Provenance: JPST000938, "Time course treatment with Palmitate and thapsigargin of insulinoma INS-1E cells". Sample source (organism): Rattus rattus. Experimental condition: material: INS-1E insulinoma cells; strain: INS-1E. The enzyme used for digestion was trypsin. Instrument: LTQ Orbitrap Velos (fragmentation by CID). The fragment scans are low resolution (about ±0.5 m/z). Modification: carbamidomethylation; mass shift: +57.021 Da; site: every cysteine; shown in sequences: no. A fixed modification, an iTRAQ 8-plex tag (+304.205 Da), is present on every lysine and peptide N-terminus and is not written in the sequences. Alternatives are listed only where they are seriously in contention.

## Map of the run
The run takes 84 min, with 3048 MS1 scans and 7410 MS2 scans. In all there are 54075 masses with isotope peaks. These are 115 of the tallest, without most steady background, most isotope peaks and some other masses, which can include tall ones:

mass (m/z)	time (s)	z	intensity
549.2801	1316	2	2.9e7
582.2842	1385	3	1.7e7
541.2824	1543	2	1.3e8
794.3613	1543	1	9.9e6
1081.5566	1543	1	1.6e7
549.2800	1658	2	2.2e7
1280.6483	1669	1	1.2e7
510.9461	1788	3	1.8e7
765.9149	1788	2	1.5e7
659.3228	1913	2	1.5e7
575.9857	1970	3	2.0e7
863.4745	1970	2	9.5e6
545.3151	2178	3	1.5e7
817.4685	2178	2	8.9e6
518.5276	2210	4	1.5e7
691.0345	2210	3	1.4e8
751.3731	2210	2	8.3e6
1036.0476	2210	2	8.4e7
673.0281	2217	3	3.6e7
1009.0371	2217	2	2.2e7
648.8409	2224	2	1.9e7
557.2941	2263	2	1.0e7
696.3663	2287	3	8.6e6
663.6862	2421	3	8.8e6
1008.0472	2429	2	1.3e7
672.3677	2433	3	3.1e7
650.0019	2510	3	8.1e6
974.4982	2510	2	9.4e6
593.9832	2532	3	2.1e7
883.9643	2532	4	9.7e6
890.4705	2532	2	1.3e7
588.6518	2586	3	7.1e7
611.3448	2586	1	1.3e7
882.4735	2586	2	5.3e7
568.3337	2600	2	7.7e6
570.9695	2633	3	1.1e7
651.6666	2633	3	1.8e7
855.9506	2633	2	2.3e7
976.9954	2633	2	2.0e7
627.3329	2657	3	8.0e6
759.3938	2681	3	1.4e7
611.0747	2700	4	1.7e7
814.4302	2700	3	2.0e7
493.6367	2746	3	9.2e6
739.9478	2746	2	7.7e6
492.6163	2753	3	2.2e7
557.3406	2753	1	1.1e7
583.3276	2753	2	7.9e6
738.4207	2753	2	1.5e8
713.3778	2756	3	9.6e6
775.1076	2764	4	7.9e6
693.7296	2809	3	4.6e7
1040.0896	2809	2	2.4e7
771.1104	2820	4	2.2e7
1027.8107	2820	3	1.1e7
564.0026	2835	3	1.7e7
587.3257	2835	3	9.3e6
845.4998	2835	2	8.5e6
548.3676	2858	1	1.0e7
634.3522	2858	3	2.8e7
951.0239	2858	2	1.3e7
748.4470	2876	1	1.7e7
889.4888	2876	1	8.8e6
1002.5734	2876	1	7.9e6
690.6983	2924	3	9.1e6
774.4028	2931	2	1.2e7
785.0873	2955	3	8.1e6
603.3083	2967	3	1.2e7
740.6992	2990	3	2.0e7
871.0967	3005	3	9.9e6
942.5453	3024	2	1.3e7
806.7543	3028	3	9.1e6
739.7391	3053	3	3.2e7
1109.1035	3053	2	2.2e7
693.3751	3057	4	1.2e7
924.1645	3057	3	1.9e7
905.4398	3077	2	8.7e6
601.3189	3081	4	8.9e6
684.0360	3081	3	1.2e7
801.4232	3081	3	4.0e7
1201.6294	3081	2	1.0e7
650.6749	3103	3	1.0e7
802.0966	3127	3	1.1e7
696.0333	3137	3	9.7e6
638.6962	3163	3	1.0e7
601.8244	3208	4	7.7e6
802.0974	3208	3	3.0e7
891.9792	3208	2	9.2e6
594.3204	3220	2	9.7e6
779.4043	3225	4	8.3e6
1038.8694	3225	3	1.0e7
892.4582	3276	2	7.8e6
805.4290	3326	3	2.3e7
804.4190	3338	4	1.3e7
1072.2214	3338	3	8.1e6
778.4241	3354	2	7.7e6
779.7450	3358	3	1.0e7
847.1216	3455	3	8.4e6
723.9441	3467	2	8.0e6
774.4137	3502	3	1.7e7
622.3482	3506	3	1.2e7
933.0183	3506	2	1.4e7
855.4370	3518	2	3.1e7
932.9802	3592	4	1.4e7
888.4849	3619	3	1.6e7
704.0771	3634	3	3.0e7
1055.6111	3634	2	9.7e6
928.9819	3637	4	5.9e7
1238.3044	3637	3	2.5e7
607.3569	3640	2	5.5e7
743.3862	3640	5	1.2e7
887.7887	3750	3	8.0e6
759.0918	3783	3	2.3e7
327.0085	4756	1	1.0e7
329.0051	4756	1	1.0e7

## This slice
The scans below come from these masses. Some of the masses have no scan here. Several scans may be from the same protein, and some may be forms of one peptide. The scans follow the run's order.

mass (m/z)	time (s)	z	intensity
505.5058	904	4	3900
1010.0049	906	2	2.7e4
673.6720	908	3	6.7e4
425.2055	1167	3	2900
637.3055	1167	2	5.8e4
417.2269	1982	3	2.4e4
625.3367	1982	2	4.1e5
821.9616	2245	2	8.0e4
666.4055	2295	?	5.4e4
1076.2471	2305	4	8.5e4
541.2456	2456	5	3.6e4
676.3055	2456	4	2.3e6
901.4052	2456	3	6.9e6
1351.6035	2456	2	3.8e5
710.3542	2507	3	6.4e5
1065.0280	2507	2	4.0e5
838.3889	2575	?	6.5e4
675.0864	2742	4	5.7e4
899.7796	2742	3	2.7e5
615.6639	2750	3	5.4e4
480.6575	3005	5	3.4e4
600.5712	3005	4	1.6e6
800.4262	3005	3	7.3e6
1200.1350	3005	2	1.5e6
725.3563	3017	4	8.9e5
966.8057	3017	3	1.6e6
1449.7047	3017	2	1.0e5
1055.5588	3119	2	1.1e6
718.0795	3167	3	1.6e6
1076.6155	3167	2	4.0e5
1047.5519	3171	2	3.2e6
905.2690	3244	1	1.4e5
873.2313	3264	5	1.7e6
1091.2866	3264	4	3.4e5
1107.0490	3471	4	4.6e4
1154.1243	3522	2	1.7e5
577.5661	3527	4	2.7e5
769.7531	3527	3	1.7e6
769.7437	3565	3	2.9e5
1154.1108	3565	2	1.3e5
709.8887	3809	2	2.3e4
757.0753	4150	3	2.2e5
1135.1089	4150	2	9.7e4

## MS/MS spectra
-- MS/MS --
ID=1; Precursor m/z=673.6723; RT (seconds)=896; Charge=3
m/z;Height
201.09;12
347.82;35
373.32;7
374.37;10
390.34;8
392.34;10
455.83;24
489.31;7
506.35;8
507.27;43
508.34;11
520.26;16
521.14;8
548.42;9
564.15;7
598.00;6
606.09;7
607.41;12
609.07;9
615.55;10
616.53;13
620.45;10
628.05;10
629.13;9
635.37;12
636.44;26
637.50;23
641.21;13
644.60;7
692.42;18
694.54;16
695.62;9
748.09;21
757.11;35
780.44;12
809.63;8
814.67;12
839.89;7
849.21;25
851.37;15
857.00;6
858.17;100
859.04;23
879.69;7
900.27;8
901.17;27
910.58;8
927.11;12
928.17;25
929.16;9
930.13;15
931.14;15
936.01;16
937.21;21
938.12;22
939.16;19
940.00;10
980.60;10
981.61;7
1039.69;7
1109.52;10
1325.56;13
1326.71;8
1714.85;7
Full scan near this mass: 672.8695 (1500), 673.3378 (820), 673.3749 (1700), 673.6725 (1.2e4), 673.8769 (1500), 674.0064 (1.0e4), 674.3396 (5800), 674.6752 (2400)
Candidates, best first:
  SDESGAEETDKSR (prob. 0.99)
Protein: THO complex subunit 2 (Thoc2, A0A0G2K8V3, Rattus norvegicus)
Ions assigned:
694.54  y3
809.63  y4
910.58  y5
455.83  y5++
1039.69  y6
520.26  y6++
390.34  y7+++
620.45  y8++
692.42  y10++
757.11  y11++
814.67  y12++
392.34  b1
507.27  b2
636.44  b3
780.44  b5
851.37  b6
1109.52  b8
606.09  b9++
1325.56  b10
879.69  b11++
748.09  y11-H2O++
489.31  b2-H2O
508.34  b2 M+1
695.62  y3 M+1
1326.71  b10 M+1

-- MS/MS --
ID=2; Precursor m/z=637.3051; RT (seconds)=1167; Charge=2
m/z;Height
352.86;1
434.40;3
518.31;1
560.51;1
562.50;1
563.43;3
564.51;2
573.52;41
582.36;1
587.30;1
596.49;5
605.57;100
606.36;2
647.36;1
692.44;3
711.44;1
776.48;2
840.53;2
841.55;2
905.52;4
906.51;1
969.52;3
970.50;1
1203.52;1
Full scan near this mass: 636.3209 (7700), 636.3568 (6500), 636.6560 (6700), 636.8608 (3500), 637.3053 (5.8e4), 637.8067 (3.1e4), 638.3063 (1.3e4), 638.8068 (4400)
Candidates, best first:
  EEEM[Oxidation]M[Oxidation]IR (prob. 0.90)
Protein: Splicing factor proline and glutamine rich (Sfpq, A0ABZ3NND6, Rattus norvegicus)
Ions assigned:
434.40  b1
563.43  b2
692.44  b3
969.52  b5-NH3
970.50  b5-NH3 M+1

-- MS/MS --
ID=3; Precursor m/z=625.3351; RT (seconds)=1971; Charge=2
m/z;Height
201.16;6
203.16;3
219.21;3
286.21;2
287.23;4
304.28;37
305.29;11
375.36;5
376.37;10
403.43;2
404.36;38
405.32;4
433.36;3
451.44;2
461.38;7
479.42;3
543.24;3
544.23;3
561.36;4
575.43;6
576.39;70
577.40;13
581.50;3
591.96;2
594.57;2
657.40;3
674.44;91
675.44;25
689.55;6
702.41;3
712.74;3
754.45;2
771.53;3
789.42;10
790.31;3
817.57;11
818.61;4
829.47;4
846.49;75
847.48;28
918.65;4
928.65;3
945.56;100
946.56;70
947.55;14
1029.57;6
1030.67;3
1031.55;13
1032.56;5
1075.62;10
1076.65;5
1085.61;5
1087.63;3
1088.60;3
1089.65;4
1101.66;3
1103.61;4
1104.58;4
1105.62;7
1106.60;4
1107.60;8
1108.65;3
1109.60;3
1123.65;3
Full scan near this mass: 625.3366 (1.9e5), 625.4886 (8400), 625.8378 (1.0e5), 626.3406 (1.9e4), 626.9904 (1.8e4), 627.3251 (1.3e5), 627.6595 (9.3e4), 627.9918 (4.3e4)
Candidates, best first:
  VGDLQEER (prob. 0.99)
Protein: Acyl-CoA synthetase family member 3 (Acsf3, D3ZUX7, Rattus norvegicus)
Ions assigned:
304.28  y2
561.36  y4
674.44  y5
789.42  y6
846.49  y7
404.36  b1
461.38  b2
576.39  b3
689.55  b4
817.57  b5
1075.62  b7
286.21  y2-H2O
287.23  y2-NH3
543.24  y4-H2O
657.40  y5-NH3
771.53  y6-H2O
829.47  y7-NH3
928.65  b6-H2O
376.37  a1
405.32  b1 M+1
577.40  b3 M+1
675.44  y5 M+1
790.31  y6 M+1
818.61  b5 M+1
847.48  y7 M+1
1076.65  b7 M+1

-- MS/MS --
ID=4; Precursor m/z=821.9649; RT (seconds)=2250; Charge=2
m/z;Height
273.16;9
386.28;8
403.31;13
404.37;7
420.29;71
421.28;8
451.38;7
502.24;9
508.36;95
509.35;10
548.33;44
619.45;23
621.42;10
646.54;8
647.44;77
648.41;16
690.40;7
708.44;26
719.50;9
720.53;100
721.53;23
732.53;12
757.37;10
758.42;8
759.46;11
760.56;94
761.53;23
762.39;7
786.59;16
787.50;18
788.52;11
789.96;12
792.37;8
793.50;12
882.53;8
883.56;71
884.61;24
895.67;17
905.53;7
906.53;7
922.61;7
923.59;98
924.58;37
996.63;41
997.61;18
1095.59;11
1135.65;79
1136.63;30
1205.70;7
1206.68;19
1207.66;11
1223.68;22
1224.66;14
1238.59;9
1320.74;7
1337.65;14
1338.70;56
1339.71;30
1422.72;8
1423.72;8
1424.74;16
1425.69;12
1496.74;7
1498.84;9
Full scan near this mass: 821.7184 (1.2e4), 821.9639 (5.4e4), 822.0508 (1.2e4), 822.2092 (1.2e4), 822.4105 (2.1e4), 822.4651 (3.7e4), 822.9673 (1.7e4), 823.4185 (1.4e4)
Candidates, best first:
  DQVIYPDGK (prob. 0.99)
Protein: ATP-binding cassette sub-family D member 3 (Abcd3, P16970, Rattus norvegicus)
Ions assigned:
451.38  y1
508.36  y2
720.53  y4
883.56  y5
996.63  y6
1095.59  y7
1223.68  y8
420.29  b1
548.33  b2
647.44  b3
760.56  b4
923.59  b5
1135.65  b7
1205.70  y8-H2O
1206.68  y8-NH3
905.53  b5-H2O
619.45  a3
732.53  a4
421.28  b1 M+1
509.35  y2 M+1
648.41  b3 M+1
721.53  y4 M+1
761.53  b4 M+1
884.61  y5 M+1
924.58  b5 M+1
997.61  y6 M+1
1136.63  b7 M+1
1207.66  y8-NH3 M+1
1224.66  y8 M+1

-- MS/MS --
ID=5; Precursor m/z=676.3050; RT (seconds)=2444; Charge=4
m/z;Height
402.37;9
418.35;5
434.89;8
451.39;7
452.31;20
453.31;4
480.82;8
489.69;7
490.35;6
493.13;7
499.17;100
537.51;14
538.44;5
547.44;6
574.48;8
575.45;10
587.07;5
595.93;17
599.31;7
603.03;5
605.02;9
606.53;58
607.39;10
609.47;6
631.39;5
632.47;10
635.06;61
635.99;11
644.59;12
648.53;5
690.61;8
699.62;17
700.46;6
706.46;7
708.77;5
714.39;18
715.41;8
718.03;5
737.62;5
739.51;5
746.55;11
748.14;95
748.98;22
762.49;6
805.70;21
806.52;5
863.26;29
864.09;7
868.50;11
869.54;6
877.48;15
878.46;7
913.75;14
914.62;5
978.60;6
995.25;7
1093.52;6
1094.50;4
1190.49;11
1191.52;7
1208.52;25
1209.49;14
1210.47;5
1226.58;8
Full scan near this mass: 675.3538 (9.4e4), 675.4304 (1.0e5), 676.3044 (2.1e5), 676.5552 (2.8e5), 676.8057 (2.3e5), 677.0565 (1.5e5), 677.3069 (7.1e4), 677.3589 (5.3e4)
Candidates, best first:
  M[Oxidation]FDYTDDPEGPVM[Oxidation]PGSHSVER (prob. 0.99)
Protein: Nuclear cap-binding protein subunit 1 (Ncbp1, Q56A27, Rattus norvegicus)
Ions assigned:
490.35  y4
868.50  y8
434.89  y8++
606.53  y11++
635.06  y12++
699.62  y13++
748.14  y14++
499.17  y14+++
805.70  y15++
537.51  y15+++
863.26  y16++
913.75  y17++
452.31  b1
599.31  b2
877.48  b4
978.60  b5
1093.52  b6
1208.52  b7
605.02  b7++
746.55  b10++
690.61  y13-H2O++
1190.49  b7-H2O
714.39  y6 or b3
453.31  b1 M+1
869.54  y8 M+1
878.46  b4 M+1
1094.50  b6 M+1
1191.52  b7-H2O M+1
1209.49  b7 M+1

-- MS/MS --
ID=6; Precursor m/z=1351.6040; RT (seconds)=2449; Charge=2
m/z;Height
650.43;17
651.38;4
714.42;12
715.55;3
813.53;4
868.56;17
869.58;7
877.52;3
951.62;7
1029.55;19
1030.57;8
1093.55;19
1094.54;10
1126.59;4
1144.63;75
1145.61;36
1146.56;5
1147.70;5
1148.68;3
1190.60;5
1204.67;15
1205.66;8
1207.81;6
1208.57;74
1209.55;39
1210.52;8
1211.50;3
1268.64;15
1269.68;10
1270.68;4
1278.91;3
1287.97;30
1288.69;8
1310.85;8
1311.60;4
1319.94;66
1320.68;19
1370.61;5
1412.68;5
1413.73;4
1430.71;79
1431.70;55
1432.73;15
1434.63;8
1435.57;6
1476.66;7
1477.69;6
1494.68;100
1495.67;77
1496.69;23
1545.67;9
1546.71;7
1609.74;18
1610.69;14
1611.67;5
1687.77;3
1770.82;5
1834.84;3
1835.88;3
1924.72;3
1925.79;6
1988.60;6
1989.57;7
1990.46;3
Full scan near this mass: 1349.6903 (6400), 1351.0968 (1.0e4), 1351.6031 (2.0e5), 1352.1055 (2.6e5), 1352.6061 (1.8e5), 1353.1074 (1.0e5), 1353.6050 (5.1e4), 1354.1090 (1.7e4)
Same neutral mass as scan 5, in a different charge state and at about the same time. Recurring here: that scan's b4, b6, b7 and y8.
Candidates, best first:
  M[Oxidation]FDYTDDPEGPVM[Oxidation]PGSHSVER (prob. 0.90)
Protein: Nuclear cap-binding protein subunit 1 (Ncbp1, Q56A27, Rattus norvegicus)
Ions assigned:
868.56  y8
1268.64  y12
1494.68  y14
1609.74  y15
877.52  b4
1093.55  b6
1208.57  b7
1434.63  b9
1687.77  b12
1834.84  b13
1476.66  y14-H2O
1190.60  b7-H2O
714.42  y6 or b3
869.58  y8 M+1
1094.54  b6 M+1
1209.55  b7 M+1
1269.68  y12 M+1
1435.57  b9 M+1
1495.67  y14 M+1
1610.69  y15 M+1
1835.88  b13 M+1

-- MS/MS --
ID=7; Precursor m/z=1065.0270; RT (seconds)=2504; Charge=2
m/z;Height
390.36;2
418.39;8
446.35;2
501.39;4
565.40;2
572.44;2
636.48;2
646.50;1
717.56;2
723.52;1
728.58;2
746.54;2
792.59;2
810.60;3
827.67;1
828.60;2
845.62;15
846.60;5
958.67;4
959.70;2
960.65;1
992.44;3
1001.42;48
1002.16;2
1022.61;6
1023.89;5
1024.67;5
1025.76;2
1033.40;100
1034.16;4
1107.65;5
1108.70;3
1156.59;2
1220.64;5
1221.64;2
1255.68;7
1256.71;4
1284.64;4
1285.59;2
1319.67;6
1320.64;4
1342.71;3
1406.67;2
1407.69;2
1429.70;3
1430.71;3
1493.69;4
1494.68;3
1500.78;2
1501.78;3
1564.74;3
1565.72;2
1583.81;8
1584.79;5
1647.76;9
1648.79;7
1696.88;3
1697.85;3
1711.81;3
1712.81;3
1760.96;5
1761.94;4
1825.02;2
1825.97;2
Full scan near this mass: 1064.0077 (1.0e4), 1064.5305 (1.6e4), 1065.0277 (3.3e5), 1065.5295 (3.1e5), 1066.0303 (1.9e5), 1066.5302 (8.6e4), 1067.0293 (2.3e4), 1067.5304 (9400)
Candidates, best first:
  IM[Oxidation]ASSPDM[Oxidation]DQATVSALR (prob. 0.99)
Protein: Pyrroline-5-carboxylate reductase (Pycr1, A0ABK0LMJ1, Rattus norvegicus)
Ions assigned:
446.35  y4
646.50  y6
717.56  y7
845.62  y8
1107.65  y10
1319.67  y12
1406.67  y13
1493.69  y14
1564.74  y15
1711.81  y16
418.39  b1
565.40  b2
636.48  b3
723.52  b4
810.60  b5
1022.61  b7
1284.64  b9
1584.79  b12
828.60  y8-NH3
792.59  b5-H2O
390.36  a1
846.60  y8 M+1
1108.70  y10 M+1
1285.59  b9 M+1
1320.64  y12 M+1
1407.69  y13 M+1
1494.68  y14 M+1
1565.72  y15 M+1
1712.81  y16 M+1

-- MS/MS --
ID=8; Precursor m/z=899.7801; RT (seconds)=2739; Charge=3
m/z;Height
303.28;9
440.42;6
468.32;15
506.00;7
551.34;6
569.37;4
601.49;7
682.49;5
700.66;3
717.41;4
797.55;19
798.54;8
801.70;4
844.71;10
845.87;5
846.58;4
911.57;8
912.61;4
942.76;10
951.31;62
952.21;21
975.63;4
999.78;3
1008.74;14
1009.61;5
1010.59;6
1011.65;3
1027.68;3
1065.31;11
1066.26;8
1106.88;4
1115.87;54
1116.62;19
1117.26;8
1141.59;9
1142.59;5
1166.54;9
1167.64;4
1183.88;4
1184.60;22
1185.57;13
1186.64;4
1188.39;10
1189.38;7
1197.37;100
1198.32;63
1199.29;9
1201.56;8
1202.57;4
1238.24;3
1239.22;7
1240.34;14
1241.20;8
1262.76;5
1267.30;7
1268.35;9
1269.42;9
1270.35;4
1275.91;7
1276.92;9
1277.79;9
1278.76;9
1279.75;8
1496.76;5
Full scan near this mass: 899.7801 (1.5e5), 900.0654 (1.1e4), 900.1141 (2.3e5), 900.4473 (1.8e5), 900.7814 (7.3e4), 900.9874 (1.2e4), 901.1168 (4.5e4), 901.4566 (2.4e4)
Candidates, best first:
  YTIDNVSSLAQPEEEEREQR (prob. 0.99)
Protein: Tectonic-like complex member MKS1 (Mks1, Q499Q5, Rattus norvegicus)
Ions assigned:
303.28  y2
717.41  y5
846.58  y6
975.63  y7
1201.56  y9
601.49  y9++
844.71  y14++
951.31  y16++
1008.74  y17++
1065.31  y18++
1115.87  y19++
468.32  b1
569.37  b2
682.49  b3
911.57  b5
1010.59  b6
551.34  b2-H2O
1166.54  b8-H2O
440.42  a1
797.55  b4 or b12++
1184.60  b8 or y9-NH3
912.61  b5 M+1
1011.65  b6 M+1
1202.57  y9 M+1

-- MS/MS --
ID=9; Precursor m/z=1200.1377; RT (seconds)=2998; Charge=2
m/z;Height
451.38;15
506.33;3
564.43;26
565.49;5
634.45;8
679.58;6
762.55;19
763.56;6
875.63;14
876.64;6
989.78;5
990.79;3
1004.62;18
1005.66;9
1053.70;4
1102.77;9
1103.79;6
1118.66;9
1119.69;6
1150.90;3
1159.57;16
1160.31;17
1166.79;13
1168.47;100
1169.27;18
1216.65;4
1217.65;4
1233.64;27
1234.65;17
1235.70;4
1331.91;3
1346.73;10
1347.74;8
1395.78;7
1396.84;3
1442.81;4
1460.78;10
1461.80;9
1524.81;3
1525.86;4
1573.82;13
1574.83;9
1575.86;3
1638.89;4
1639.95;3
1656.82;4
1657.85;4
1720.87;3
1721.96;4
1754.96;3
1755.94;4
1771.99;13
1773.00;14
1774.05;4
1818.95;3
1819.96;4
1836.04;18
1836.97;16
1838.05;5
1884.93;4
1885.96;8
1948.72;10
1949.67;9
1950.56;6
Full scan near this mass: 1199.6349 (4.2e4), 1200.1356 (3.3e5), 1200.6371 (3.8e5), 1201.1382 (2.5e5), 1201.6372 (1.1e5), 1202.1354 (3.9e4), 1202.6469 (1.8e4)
Candidates, best first:
  SNQQLENDLNLM[Oxidation]DIK (prob. 0.99)
Protein: IQ motif containing GTPase activating protein 1 (Iqgap1, A0A8I6AJK7, Rattus norvegicus)
Ions assigned:
451.38  y1
564.43  y2
679.58  y3
1053.70  y6
1166.79  y7
1395.78  y9
1524.81  y10
506.33  b2
634.45  b3
762.55  b4
875.63  b5
1004.62  b6
1118.66  b7
1233.64  b8
1346.73  b9
1460.78  b10
1573.82  b11
1720.87  b12
1836.04  b13
1216.65  b8-NH3
1442.81  b10-H2O
1818.95  b13-NH3
565.49  y2 M+1
763.56  b4 M+1
876.64  b5 M+1
1005.66  b6 M+1
1119.69  b7 M+1
1217.65  b8-NH3 M+1
1234.65  b8 M+1
1347.74  b9 M+1
1396.84  y9 M+1
1461.80  b10 M+1
1574.83  b11 M+1
1819.96  b13-NH3 M+1
1836.97  b13 M+1

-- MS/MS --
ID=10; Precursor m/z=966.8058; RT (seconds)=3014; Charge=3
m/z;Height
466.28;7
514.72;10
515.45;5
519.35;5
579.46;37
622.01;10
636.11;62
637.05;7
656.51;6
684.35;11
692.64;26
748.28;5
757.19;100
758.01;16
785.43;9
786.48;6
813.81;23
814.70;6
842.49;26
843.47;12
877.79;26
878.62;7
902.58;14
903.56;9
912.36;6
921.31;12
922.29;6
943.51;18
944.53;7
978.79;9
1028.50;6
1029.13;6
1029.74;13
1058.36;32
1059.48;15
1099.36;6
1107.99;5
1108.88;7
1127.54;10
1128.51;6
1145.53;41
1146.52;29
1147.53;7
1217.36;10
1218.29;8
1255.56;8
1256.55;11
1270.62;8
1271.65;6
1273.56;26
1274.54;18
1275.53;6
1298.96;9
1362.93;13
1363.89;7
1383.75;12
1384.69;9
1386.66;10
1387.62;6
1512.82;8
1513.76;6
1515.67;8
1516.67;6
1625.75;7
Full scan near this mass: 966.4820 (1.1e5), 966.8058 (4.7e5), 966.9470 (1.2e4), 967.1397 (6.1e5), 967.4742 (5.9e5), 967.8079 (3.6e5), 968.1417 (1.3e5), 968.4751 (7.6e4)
Candidates, best first:
  TIHQEDELIEIQSDTGTW[Dioxidation]YQR (prob. 0.90)
Protein: Synaptic vesicle glycoprotein 2A (Sv2a, Q02563, Rattus norvegicus)
Ions assigned:
466.28  y3
684.35  y4
785.43  y5
842.49  y6
943.51  y7
1145.53  y9
1273.56  y10
1386.66  y11
1515.67  y12
519.35  b2
656.51  b3
1028.50  b6
514.72  b6++
579.46  b7++
1270.62  b8
636.11  b8++
1383.75  b9
692.64  b9++
1512.82  b10
757.19  b10++
813.81  b11++
877.79  b12++
921.31  b13++
978.79  b14++
1029.13  b15++
1107.99  b17++
1217.36  b18++
1298.96  b19++
1362.93  b20++
1127.54  y9-H2O
1255.56  y10-H2O
1256.55  y10-NH3
1058.36  y8 or y17++
786.48  y5 M+1
843.47  y6 M+1
944.53  y7 M+1
1146.52  y9 M+1
1271.65  b8 M+1
1274.54  y10 M+1
1384.69  b9 M+1
1387.62  y11 M+1
1513.76  b10 M+1
1516.67  y12 M+1

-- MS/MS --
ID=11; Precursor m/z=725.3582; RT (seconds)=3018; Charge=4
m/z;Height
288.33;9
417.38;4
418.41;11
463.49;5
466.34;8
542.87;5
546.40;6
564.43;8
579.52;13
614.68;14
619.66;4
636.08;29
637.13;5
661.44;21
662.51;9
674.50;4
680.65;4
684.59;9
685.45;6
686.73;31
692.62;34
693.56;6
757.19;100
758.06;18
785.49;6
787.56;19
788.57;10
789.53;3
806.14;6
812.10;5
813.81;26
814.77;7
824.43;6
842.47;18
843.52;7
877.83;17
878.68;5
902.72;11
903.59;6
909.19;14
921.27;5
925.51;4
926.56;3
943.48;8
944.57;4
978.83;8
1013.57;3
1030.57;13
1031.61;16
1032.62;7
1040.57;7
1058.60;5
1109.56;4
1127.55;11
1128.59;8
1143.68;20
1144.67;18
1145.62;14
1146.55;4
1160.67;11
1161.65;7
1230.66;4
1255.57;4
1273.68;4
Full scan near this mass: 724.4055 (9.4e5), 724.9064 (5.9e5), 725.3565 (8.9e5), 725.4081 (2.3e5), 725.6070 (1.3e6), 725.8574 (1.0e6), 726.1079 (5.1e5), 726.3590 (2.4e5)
Same neutral mass as scan 10, at another charge and at about the same time. Shared peaks include that scan's b12++, b13++, b14++, y3, y5, y6, y7 and y10.
Candidates, best first:
  TIHQEDELIEIQSDTGTW[Dioxidation]YQR (prob. 0.85)
Protein: Synaptic vesicle glycoprotein 2A (Sv2a, Q02563, Rattus norvegicus)
Ions assigned:
466.34  y3
785.49  y5
842.47  y6
943.48  y7
1273.68  y10
579.52  b7++
636.08  b8++
692.62  b9++
757.19  b10++
813.81  b11++
877.83  b12++
921.27  b13++
978.83  b14++
824.43  y6-H2O
925.51  y7-H2O
1127.55  y9-H2O
1255.57  y10-H2O
843.52  y6 M+1
944.57  y7 M+1
1128.59  y9-H2O M+1

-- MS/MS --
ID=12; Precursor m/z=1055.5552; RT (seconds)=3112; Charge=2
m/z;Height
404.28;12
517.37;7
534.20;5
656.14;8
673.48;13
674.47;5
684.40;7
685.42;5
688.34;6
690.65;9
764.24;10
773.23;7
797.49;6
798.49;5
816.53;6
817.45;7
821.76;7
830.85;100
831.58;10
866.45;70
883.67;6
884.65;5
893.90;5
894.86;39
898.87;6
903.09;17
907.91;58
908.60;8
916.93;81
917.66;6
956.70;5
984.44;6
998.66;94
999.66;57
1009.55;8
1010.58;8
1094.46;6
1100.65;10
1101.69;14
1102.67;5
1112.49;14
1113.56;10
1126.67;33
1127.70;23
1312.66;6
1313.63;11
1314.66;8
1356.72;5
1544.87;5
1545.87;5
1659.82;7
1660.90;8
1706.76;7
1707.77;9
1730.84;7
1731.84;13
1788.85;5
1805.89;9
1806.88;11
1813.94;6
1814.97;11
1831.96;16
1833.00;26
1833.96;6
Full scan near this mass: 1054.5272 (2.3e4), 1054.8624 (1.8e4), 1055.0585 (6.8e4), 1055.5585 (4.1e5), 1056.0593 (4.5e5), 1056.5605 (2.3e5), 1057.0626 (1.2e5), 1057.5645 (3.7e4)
Candidates, best first: no confident match

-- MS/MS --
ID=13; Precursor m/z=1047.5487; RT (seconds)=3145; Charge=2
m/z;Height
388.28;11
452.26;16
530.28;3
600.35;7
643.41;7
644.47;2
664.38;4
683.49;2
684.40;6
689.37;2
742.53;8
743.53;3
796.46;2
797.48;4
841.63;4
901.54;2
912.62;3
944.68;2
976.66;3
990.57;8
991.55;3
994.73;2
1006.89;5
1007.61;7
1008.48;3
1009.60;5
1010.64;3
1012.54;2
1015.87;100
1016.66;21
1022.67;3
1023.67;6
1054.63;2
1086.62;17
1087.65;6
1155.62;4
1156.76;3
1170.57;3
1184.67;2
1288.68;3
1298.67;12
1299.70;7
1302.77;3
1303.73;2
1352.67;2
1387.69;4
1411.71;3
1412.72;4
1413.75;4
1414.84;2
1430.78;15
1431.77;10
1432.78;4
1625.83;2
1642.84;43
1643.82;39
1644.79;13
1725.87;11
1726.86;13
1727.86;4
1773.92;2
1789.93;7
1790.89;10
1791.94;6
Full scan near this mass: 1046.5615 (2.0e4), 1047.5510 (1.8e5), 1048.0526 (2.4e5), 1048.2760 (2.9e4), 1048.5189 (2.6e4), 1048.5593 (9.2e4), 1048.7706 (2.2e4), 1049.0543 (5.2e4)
Candidates, best first:
  M[Oxidation]PDQFDQAVVLNQLR (prob. 0.99)
Protein: Unconventional myosin-X (Myo10, D3ZJP6, Rattus norvegicus)
Ions assigned:
530.28  y4
643.41  y5
742.53  y6
841.63  y7
912.62  y8
1155.62  y10
1302.77  y11
1430.78  y12
1642.84  y14
452.26  b1
664.38  b3
1054.63  b6
1352.67  b9
1022.67  y9-H2O
1023.67  y9-NH3
1412.72  y12-H2O
1413.75  y12-NH3
1625.83  y14-NH3
1789.93  b13-NH3
644.47  y5 M+1
743.53  y6 M+1
1156.76  y10 M+1
1303.73  y11 M+1
1414.84  y12-NH3 M+1
1431.77  y12 M+1
1643.82  y14 M+1

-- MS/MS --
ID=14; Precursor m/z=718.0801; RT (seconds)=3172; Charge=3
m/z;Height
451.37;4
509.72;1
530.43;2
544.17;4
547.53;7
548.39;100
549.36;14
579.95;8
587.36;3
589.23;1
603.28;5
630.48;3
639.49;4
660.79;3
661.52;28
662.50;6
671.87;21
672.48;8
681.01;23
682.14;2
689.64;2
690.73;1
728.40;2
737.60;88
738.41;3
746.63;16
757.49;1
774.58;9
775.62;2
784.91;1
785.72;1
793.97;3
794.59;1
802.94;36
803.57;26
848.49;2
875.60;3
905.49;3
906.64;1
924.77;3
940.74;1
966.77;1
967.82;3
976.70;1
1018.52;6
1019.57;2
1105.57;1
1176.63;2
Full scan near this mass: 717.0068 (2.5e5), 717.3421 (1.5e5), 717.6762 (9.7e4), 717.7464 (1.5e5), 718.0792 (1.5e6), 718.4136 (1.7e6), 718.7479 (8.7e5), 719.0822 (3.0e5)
Candidates, best first:
  DAEVEGLSATTLLPK (prob. 0.99)
Protein: Prenylated Rab acceptor protein 1 (Rabac1, O35394, Rattus norvegicus)
Ions assigned:
451.37  y1
548.39  y2
661.52  y3
774.58  y4
875.60  y5
848.49  b5
905.49  b6
1018.52  b7
1105.57  b8
1176.63  b9
639.49  b10++
746.63  b12++
802.94  b13++
579.95  b9-H2O++
630.48  b10-H2O++
681.01  b11-H2O++
737.60  b12-H2O++
793.97  b13-H2O++
549.36  y2 M+1
662.50  y3 M+1
775.62  y4 M+1
906.64  b6 M+1
1019.57  b7 M+1

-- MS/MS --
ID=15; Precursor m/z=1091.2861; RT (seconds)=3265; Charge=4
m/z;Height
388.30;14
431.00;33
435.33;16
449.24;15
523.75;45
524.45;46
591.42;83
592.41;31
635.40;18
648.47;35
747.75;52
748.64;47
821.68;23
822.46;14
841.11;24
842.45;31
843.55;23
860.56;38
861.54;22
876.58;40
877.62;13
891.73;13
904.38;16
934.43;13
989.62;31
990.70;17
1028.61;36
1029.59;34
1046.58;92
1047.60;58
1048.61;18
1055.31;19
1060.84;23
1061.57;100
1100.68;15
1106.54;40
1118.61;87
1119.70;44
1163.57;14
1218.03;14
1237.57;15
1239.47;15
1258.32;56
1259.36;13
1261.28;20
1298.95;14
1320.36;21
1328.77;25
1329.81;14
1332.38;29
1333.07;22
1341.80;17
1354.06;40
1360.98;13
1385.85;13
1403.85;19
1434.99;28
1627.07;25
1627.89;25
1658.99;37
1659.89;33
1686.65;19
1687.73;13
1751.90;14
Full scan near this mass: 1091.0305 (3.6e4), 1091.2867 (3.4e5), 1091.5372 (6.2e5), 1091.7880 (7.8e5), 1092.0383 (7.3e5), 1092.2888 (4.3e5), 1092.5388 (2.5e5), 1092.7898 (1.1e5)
Candidates, best first:
  TLEVEIEPGVRDGM[Oxidation]EYPFIGEGEPHVDGEPGDLRFR (prob. 0.90)
Protein: DnaJ homolog subfamily B member 11 (Dnajb11, Q6TUG0, Rattus norvegicus)
Ions assigned:
591.42  y4
860.56  y7
431.00  y7++
1046.58  y9
841.11  y15++
1332.38  y23++
1360.98  y24++
648.47  b3
876.58  b5
1341.80  b21++
1434.99  b23++
1658.99  b27++
1106.54  b27+++
1751.90  b29++
1258.32  b32+++
1028.61  y9-H2O
1055.31  y19-H2O++
1100.68  b7-H2O
989.62  y8 or b6
1118.61  b7 or b17++
592.41  y4 M+1
861.54  y7 M+1
877.62  b5 M+1
1047.60  y9 M+1

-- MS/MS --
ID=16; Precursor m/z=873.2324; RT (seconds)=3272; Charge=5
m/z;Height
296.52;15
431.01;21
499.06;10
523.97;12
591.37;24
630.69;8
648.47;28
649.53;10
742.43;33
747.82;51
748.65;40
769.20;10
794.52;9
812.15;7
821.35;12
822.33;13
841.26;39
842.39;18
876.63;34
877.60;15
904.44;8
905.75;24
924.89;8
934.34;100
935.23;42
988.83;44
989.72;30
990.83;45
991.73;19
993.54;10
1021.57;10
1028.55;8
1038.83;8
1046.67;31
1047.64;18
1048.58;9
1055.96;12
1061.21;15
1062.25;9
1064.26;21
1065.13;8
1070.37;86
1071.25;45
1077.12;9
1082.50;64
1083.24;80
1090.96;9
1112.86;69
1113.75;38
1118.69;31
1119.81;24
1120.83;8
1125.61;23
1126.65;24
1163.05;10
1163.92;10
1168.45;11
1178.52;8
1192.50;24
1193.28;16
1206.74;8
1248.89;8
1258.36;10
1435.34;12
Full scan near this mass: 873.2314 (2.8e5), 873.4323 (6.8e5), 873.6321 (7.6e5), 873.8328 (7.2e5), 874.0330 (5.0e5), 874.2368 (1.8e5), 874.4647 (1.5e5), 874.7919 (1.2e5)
The same neutral mass as scan 15, at another charge and at about the same time. The peaks in common include that scan's b3, b5, y4, y7++, y9 and y15++.
Candidates, best first:
  TLEVEIEPGVRDGM[Oxidation]EYPFIGEGEPHVDGEPGDLRFR (prob. 0.98)
Protein: DnaJ homolog subfamily B member 11 (Dnajb11, Q6TUG0, Rattus norvegicus)
Ions assigned:
591.37  y4
296.52  y4++
431.01  y7++
1046.67  y9
523.97  y9++
841.26  y15++
905.75  y16++
934.34  y17++
990.83  y18++
1064.26  y19++
1112.86  y20++
742.43  y20+++
1082.50  y29+++
648.47  b3
876.63  b5
822.33  b12++
988.83  b15++
1070.37  b16++
1192.50  b18++
1248.89  b19++
1168.45  b29+++
1028.55  y9-H2O
1118.69  b7 or b17++
1125.61  y30+++ or b28+++
649.53  b3 M+1
877.60  b5 M+1
1047.64  y9 M+1

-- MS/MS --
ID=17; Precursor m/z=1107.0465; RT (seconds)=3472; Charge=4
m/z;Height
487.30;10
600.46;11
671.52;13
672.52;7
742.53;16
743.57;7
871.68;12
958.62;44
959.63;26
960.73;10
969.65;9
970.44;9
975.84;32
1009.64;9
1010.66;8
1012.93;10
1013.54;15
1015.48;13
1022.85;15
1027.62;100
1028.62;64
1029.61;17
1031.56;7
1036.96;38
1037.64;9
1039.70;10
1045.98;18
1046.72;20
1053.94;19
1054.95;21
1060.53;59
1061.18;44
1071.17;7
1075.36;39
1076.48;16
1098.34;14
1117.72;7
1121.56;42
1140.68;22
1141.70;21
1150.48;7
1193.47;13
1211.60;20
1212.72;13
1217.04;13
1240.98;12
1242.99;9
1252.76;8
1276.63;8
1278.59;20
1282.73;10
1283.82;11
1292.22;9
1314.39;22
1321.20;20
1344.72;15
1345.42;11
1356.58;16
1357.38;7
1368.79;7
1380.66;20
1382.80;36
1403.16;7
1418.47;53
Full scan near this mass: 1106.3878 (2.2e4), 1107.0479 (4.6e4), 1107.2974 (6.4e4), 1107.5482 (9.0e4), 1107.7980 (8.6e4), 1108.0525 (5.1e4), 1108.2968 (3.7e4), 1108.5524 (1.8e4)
Candidates, best first: none found

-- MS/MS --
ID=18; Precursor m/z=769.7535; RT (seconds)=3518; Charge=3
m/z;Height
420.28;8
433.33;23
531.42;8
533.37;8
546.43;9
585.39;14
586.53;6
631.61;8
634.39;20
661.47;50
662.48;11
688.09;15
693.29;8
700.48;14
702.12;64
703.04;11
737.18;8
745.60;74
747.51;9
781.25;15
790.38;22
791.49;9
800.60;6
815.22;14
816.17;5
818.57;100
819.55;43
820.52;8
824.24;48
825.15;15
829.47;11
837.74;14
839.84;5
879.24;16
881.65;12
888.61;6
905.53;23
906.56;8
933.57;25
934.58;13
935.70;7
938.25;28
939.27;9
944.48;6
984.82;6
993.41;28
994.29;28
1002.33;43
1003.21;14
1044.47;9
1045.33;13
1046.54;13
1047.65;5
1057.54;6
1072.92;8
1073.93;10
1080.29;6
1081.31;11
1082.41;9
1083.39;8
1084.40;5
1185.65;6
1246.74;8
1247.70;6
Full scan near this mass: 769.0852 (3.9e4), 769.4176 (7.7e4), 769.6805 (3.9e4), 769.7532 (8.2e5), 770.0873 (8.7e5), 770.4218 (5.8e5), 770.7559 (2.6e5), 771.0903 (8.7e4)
Candidates, best first:
  QLDEDRSLLDALTLASSR (prob. 0.99)
Protein: ATP-sensitive inward rectifier potassium channel 11 (Kcnj11, P70673, Rattus norvegicus)
Ions assigned:
420.28  y4
533.37  y5
634.39  y6
747.51  y7
818.57  y8
933.57  y9
1246.74  y12
702.12  y13++
824.24  y15++
881.65  y16++
938.25  y17++
433.33  b1
546.43  b2
661.47  b3
790.38  b4
905.53  b5
531.42  b6++
631.61  b8++
688.09  b9++
745.60  b10++
781.25  b11++
837.74  b12++
944.48  b14++
800.60  y8-H2O
879.24  b13-H2O++
662.48  b3 M+1
791.49  b4 M+1
819.55  y8 M+1
906.56  b5 M+1
934.58  y9 M+1
1247.70  y12 M+1

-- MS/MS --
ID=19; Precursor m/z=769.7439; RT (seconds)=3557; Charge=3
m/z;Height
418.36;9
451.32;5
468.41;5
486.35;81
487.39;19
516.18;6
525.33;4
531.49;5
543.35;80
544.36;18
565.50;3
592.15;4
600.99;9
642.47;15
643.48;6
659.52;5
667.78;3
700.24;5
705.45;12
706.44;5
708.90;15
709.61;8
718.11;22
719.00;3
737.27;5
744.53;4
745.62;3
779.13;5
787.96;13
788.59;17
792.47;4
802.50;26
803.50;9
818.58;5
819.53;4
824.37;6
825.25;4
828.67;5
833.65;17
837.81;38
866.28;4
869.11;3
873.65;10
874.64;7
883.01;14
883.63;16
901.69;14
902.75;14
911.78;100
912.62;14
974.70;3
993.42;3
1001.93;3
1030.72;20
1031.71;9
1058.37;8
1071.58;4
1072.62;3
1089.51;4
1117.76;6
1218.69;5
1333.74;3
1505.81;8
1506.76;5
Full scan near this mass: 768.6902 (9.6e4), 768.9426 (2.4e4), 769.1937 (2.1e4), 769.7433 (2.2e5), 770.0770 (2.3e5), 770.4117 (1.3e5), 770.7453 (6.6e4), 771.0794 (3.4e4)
Candidates, best first:
  ILQEIESTDTACVGPTLR (prob. 0.99)
Protein: Exocyst complex component 6 (Exoc6, O54923, Rattus norvegicus)
Ions assigned:
486.35  y4
543.35  y5
642.47  y6
802.50  y7
974.70  y9
1089.51  y10
418.36  b1
531.49  b2
659.52  b3
788.59  b4
901.69  b5
1030.72  b6
1117.76  b7
1218.69  b8
1333.74  b9
718.11  b10++
1505.81  b11
833.65  b12++
883.01  b13++
911.78  b14++
468.41  y4-H2O
525.33  y5-H2O
1071.58  y10-H2O
708.90  b10-H2O++
744.53  b11-H2O++
873.65  y8 or a5
487.39  y4 M+1
544.36  y5 M+1
643.48  y6 M+1
803.50  y7 M+1
1031.71  b6 M+1
1506.76  b11 M+1

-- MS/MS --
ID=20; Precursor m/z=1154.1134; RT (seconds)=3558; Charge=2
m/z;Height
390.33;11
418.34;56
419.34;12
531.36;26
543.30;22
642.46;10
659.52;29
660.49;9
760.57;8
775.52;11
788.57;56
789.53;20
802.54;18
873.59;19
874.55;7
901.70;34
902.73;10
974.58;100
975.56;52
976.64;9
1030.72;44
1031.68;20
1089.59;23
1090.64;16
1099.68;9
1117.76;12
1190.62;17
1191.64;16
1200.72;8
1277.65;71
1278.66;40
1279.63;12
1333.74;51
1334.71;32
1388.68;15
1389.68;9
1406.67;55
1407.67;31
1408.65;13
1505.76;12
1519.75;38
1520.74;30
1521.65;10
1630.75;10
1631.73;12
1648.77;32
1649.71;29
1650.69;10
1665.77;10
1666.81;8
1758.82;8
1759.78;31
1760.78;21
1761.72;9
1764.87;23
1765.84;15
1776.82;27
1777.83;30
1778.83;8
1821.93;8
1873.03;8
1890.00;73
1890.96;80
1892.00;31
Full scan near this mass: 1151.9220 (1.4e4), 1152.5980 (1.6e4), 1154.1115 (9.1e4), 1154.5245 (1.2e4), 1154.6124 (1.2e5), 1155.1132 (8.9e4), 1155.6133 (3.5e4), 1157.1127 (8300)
The same neutral mass as scan 19, at another charge and at about the same time. The peaks in common include scan 19's b6, b7, b9, b11, y5, y7, y9 and y10.
Candidates, best first:
  ILQEIESTDTACVGPTLR (prob. 0.99)
Protein: Exocyst complex component 6 (Exoc6, O54923, Rattus norvegicus)
Ions assigned:
543.30  y5
802.54  y7
974.58  y9
1089.59  y10
1190.62  y11
1277.65  y12
1406.67  y13
1519.75  y14
1648.77  y15
1776.82  y16
1890.00  y17
418.34  b1
531.36  b2
659.52  b3
788.57  b4
901.70  b5
1030.72  b6
1117.76  b7
1333.74  b9
1505.76  b11
1665.77  b12
1764.87  b13
1821.93  b14
1388.68  y13-H2O
1630.75  y15-H2O
1631.73  y15-NH3
1758.82  y16-H2O
1873.03  y17-NH3
1099.68  b7-H2O
1200.72  b8-H2O
390.33  a1
760.57  a4
642.46  y6 or b3-NH3
873.59  y8 or a5
419.34  b1 M+1
660.49  b3 M+1
789.53  b4 M+1
902.73  b5 M+1
975.56  y9 M+1
1031.68  b6 M+1
1090.64  y10 M+1
1278.66  y12 M+1
1334.71  b9 M+1
1407.67  y13 M+1
1520.74  y14 M+1
1649.71  y15 M+1
1666.81  b12 M+1
1765.84  b13 M+1
1777.83  y16 M+1
1890.96  y17 M+1

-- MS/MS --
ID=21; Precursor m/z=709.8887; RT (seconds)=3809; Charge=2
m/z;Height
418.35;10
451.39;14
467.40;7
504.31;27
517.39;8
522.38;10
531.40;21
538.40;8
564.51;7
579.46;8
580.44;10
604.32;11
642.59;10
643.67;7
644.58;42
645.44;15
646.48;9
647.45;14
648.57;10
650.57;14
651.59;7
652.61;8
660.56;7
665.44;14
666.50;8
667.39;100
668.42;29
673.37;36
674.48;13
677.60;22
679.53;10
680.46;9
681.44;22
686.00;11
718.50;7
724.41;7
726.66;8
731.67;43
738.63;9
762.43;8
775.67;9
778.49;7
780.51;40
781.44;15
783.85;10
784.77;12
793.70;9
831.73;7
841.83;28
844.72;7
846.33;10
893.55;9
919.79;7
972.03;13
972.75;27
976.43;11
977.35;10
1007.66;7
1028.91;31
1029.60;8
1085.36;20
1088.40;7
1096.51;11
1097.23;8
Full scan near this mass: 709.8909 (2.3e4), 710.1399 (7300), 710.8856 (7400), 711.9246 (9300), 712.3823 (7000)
Candidates, best first: no peptide assigned

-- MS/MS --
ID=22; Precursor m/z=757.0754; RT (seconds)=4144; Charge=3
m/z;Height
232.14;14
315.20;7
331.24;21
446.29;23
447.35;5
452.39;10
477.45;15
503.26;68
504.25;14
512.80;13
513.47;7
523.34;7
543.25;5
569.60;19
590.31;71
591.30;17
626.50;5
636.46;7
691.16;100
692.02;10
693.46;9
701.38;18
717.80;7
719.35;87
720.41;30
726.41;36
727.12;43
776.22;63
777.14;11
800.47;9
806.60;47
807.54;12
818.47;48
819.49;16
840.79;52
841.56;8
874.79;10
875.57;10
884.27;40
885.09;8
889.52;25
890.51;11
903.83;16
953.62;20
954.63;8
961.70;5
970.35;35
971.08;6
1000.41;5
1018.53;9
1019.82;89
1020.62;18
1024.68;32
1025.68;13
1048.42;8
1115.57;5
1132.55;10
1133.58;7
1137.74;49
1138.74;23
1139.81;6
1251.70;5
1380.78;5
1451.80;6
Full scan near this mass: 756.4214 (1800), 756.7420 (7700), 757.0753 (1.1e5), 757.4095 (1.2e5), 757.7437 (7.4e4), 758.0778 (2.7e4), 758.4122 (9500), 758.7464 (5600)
Candidates, best first:
  FALGIFAINEAVESGDVGR (prob. 0.99)
Protein: IQ motif containing GTPase activating protein 1 (Iqgap1, A0A8I6AJK7, Rattus norvegicus)
Ions assigned:
232.14  y2
331.24  y3
446.29  y4
503.26  y5
590.31  y6
719.35  y7
818.47  y8
889.52  y9
1018.53  y10
1132.55  y11
452.39  b1
523.34  b2
636.46  b3
693.46  b4
806.60  b5
953.62  b6
477.45  b6++
1024.68  b7
1137.74  b8
569.60  b8++
1251.70  b9
626.50  b9++
1380.78  b10
691.16  b10++
1451.80  b11
726.41  b11++
776.22  b12++
840.79  b13++
884.27  b14++
970.35  b16++
1019.82  b17++
1048.42  b18++
701.38  y7-H2O
800.47  y8-H2O
1115.57  y11-NH3
903.83  b15-H2O++
447.35  y4 M+1
504.25  y5 M+1
591.30  y6 M+1
720.41  y7 M+1
807.54  b5 M+1
819.49  y8 M+1
890.51  y9 M+1
954.63  b6 M+1
1025.68  b7 M+1
1133.58  y11 M+1
1138.74  b8 M+1

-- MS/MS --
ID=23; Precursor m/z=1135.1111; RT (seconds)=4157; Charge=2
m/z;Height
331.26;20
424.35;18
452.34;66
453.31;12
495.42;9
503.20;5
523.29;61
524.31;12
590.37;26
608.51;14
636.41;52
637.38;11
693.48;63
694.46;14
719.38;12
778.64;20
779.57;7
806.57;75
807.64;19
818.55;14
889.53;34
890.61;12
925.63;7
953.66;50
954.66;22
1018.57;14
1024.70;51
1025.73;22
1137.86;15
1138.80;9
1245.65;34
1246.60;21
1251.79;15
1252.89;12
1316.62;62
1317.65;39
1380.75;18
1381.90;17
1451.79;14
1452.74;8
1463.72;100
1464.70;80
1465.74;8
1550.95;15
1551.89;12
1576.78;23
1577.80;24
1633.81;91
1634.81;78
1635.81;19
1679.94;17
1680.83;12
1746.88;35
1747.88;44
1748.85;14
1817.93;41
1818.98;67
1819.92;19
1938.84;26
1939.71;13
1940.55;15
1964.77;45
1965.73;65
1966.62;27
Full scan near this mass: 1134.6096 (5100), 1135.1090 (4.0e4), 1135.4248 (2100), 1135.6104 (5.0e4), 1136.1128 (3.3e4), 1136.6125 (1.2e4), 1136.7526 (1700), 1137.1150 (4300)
Same neutral mass as scan 22, at another charge and at about the same time. Recurring here: that scan's b11, y3, y5, y6, y7, y8, y9 and y10.
Candidates, best first:
  FALGIFAINEAVESGDVGR (prob. 0.99)
Protein: IQ motif containing GTPase activating protein 1 (Iqgap1, A0A8I6AJK7, Rattus norvegicus)
Ions assigned:
331.26  y3
503.20  y5
590.37  y6
719.38  y7
818.55  y8
889.53  y9
1018.57  y10
1245.65  y12
1316.62  y13
1463.72  y14
1576.78  y15
1633.81  y16
1746.88  y17
1817.93  y18
452.34  b1
523.29  b2
636.41  b3
693.48  b4
806.57  b5
953.66  b6
1024.70  b7
1137.86  b8
1251.79  b9
1380.75  b10
1451.79  b11
1550.95  b12
1679.94  b13
424.35  a1
495.42  a2
608.51  a3
778.64  a5
925.63  a6
453.31  b1 M+1
524.31  b2 M+1
637.38  b3 M+1
694.46  b4 M+1
807.64  b5 M+1
890.61  y9 M+1
954.66  b6 M+1
1025.73  b7 M+1
1138.80  b8 M+1
1246.60  y12 M+1
1252.89  b9 M+1
1317.65  y13 M+1
1381.90  b10 M+1
1452.74  b11 M+1
1464.70  y14 M+1
1551.89  b12 M+1
1577.80  y15 M+1
1634.81  y16 M+1
1680.83  b13 M+1
1747.88  y17 M+1

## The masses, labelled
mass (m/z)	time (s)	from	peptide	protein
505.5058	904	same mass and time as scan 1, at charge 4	SDESGAEETDKSR	Thoc2
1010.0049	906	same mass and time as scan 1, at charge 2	SDESGAEETDKSR	Thoc2
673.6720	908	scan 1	SDESGAEETDKSR	Thoc2
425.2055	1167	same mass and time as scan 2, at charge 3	EEEM[Oxidation]M[Oxidation]IR	Sfpq
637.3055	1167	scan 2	EEEM[Oxidation]M[Oxidation]IR	Sfpq
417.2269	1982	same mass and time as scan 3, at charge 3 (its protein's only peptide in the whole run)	VGDLQEER	Acsf3 (rests on one peptide)
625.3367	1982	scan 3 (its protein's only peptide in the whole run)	VGDLQEER	Acsf3 (rests on one peptide)
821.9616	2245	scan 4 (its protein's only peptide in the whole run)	DQVIYPDGK	Abcd3 (rests on one peptide)
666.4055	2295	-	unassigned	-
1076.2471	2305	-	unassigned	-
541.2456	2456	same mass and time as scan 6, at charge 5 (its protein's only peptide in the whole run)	M[Oxidation]FDYTDDPEGPVM[Oxidation]PGSHSVER	Ncbp1 (rests on one peptide)
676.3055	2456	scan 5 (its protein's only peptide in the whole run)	M[Oxidation]FDYTDDPEGPVM[Oxidation]PGSHSVER	Ncbp1 (rests on one peptide)
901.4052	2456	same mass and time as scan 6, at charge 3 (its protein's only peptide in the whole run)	M[Oxidation]FDYTDDPEGPVM[Oxidation]PGSHSVER	Ncbp1 (rests on one peptide)
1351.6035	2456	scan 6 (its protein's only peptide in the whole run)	M[Oxidation]FDYTDDPEGPVM[Oxidation]PGSHSVER	Ncbp1 (rests on one peptide)
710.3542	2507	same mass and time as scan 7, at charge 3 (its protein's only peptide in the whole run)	IM[Oxidation]ASSPDM[Oxidation]DQATVSALR	Pycr1 (rests on one peptide)
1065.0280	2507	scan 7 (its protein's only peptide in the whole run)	IM[Oxidation]ASSPDM[Oxidation]DQATVSALR	Pycr1 (rests on one peptide)
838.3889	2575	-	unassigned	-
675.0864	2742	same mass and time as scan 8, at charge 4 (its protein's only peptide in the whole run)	YTIDNVSSLAQPEEEEREQR	Mks1 (rests on one peptide)
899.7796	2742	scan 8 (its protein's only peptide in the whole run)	YTIDNVSSLAQPEEEEREQR	Mks1 (rests on one peptide)
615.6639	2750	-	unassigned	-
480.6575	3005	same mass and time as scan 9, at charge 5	SNQQLENDLNLM[Oxidation]DIK	Iqgap1
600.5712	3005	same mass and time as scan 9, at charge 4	SNQQLENDLNLM[Oxidation]DIK	Iqgap1
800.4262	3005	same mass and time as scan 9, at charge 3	SNQQLENDLNLM[Oxidation]DIK	Iqgap1
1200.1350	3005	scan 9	SNQQLENDLNLM[Oxidation]DIK	Iqgap1
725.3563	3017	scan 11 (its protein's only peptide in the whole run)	TIHQEDELIEIQSDTGTW[Dioxidation]YQR	Sv2a (rests on one peptide)
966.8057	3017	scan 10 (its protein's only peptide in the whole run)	TIHQEDELIEIQSDTGTW[Dioxidation]YQR	Sv2a (rests on one peptide)
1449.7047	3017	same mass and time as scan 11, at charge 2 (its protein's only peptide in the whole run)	TIHQEDELIEIQSDTGTW[Dioxidation]YQR	Sv2a (rests on one peptide)
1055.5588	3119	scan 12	unassigned	-
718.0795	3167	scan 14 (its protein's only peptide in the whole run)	DAEVEGLSATTLLPK	Rabac1 (rests on one peptide)
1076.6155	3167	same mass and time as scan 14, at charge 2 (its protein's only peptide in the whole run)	DAEVEGLSATTLLPK	Rabac1 (rests on one peptide)
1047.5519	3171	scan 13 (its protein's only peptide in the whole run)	M[Oxidation]PDQFDQAVVLNQLR	Myo10 (rests on one peptide)
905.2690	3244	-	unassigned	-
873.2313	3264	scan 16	TLEVEIEPGVRDGM[Oxidation]EYPFIGEGEPHVDGEPGDLRFR	Dnajb11
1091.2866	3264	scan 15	TLEVEIEPGVRDGM[Oxidation]EYPFIGEGEPHVDGEPGDLRFR	Dnajb11
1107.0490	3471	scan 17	unassigned	-
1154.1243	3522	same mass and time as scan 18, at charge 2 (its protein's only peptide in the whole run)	QLDEDRSLLDALTLASSR	Kcnj11 (rests on one peptide)
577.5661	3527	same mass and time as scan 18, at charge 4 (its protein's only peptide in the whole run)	QLDEDRSLLDALTLASSR	Kcnj11 (rests on one peptide)
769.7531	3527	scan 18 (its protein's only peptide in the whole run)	QLDEDRSLLDALTLASSR	Kcnj11 (rests on one peptide)
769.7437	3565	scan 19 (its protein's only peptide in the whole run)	ILQEIESTDTACVGPTLR	Exoc6 (rests on one peptide)
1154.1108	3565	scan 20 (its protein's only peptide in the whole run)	ILQEIESTDTACVGPTLR	Exoc6 (rests on one peptide)
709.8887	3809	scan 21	unassigned	-
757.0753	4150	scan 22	FALGIFAINEAVESGDVGR	Iqgap1
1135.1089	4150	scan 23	FALGIFAINEAVESGDVGR	Iqgap1

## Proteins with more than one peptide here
- Scans 9, 22 and 23: 2 peptides of IQ motif containing GTPase activating protein 1 (Iqgap1, A0A8I6AJK7, Rattus norvegicus). These scans cover residues 742-760 and 1021-1035 of its 1776 residues.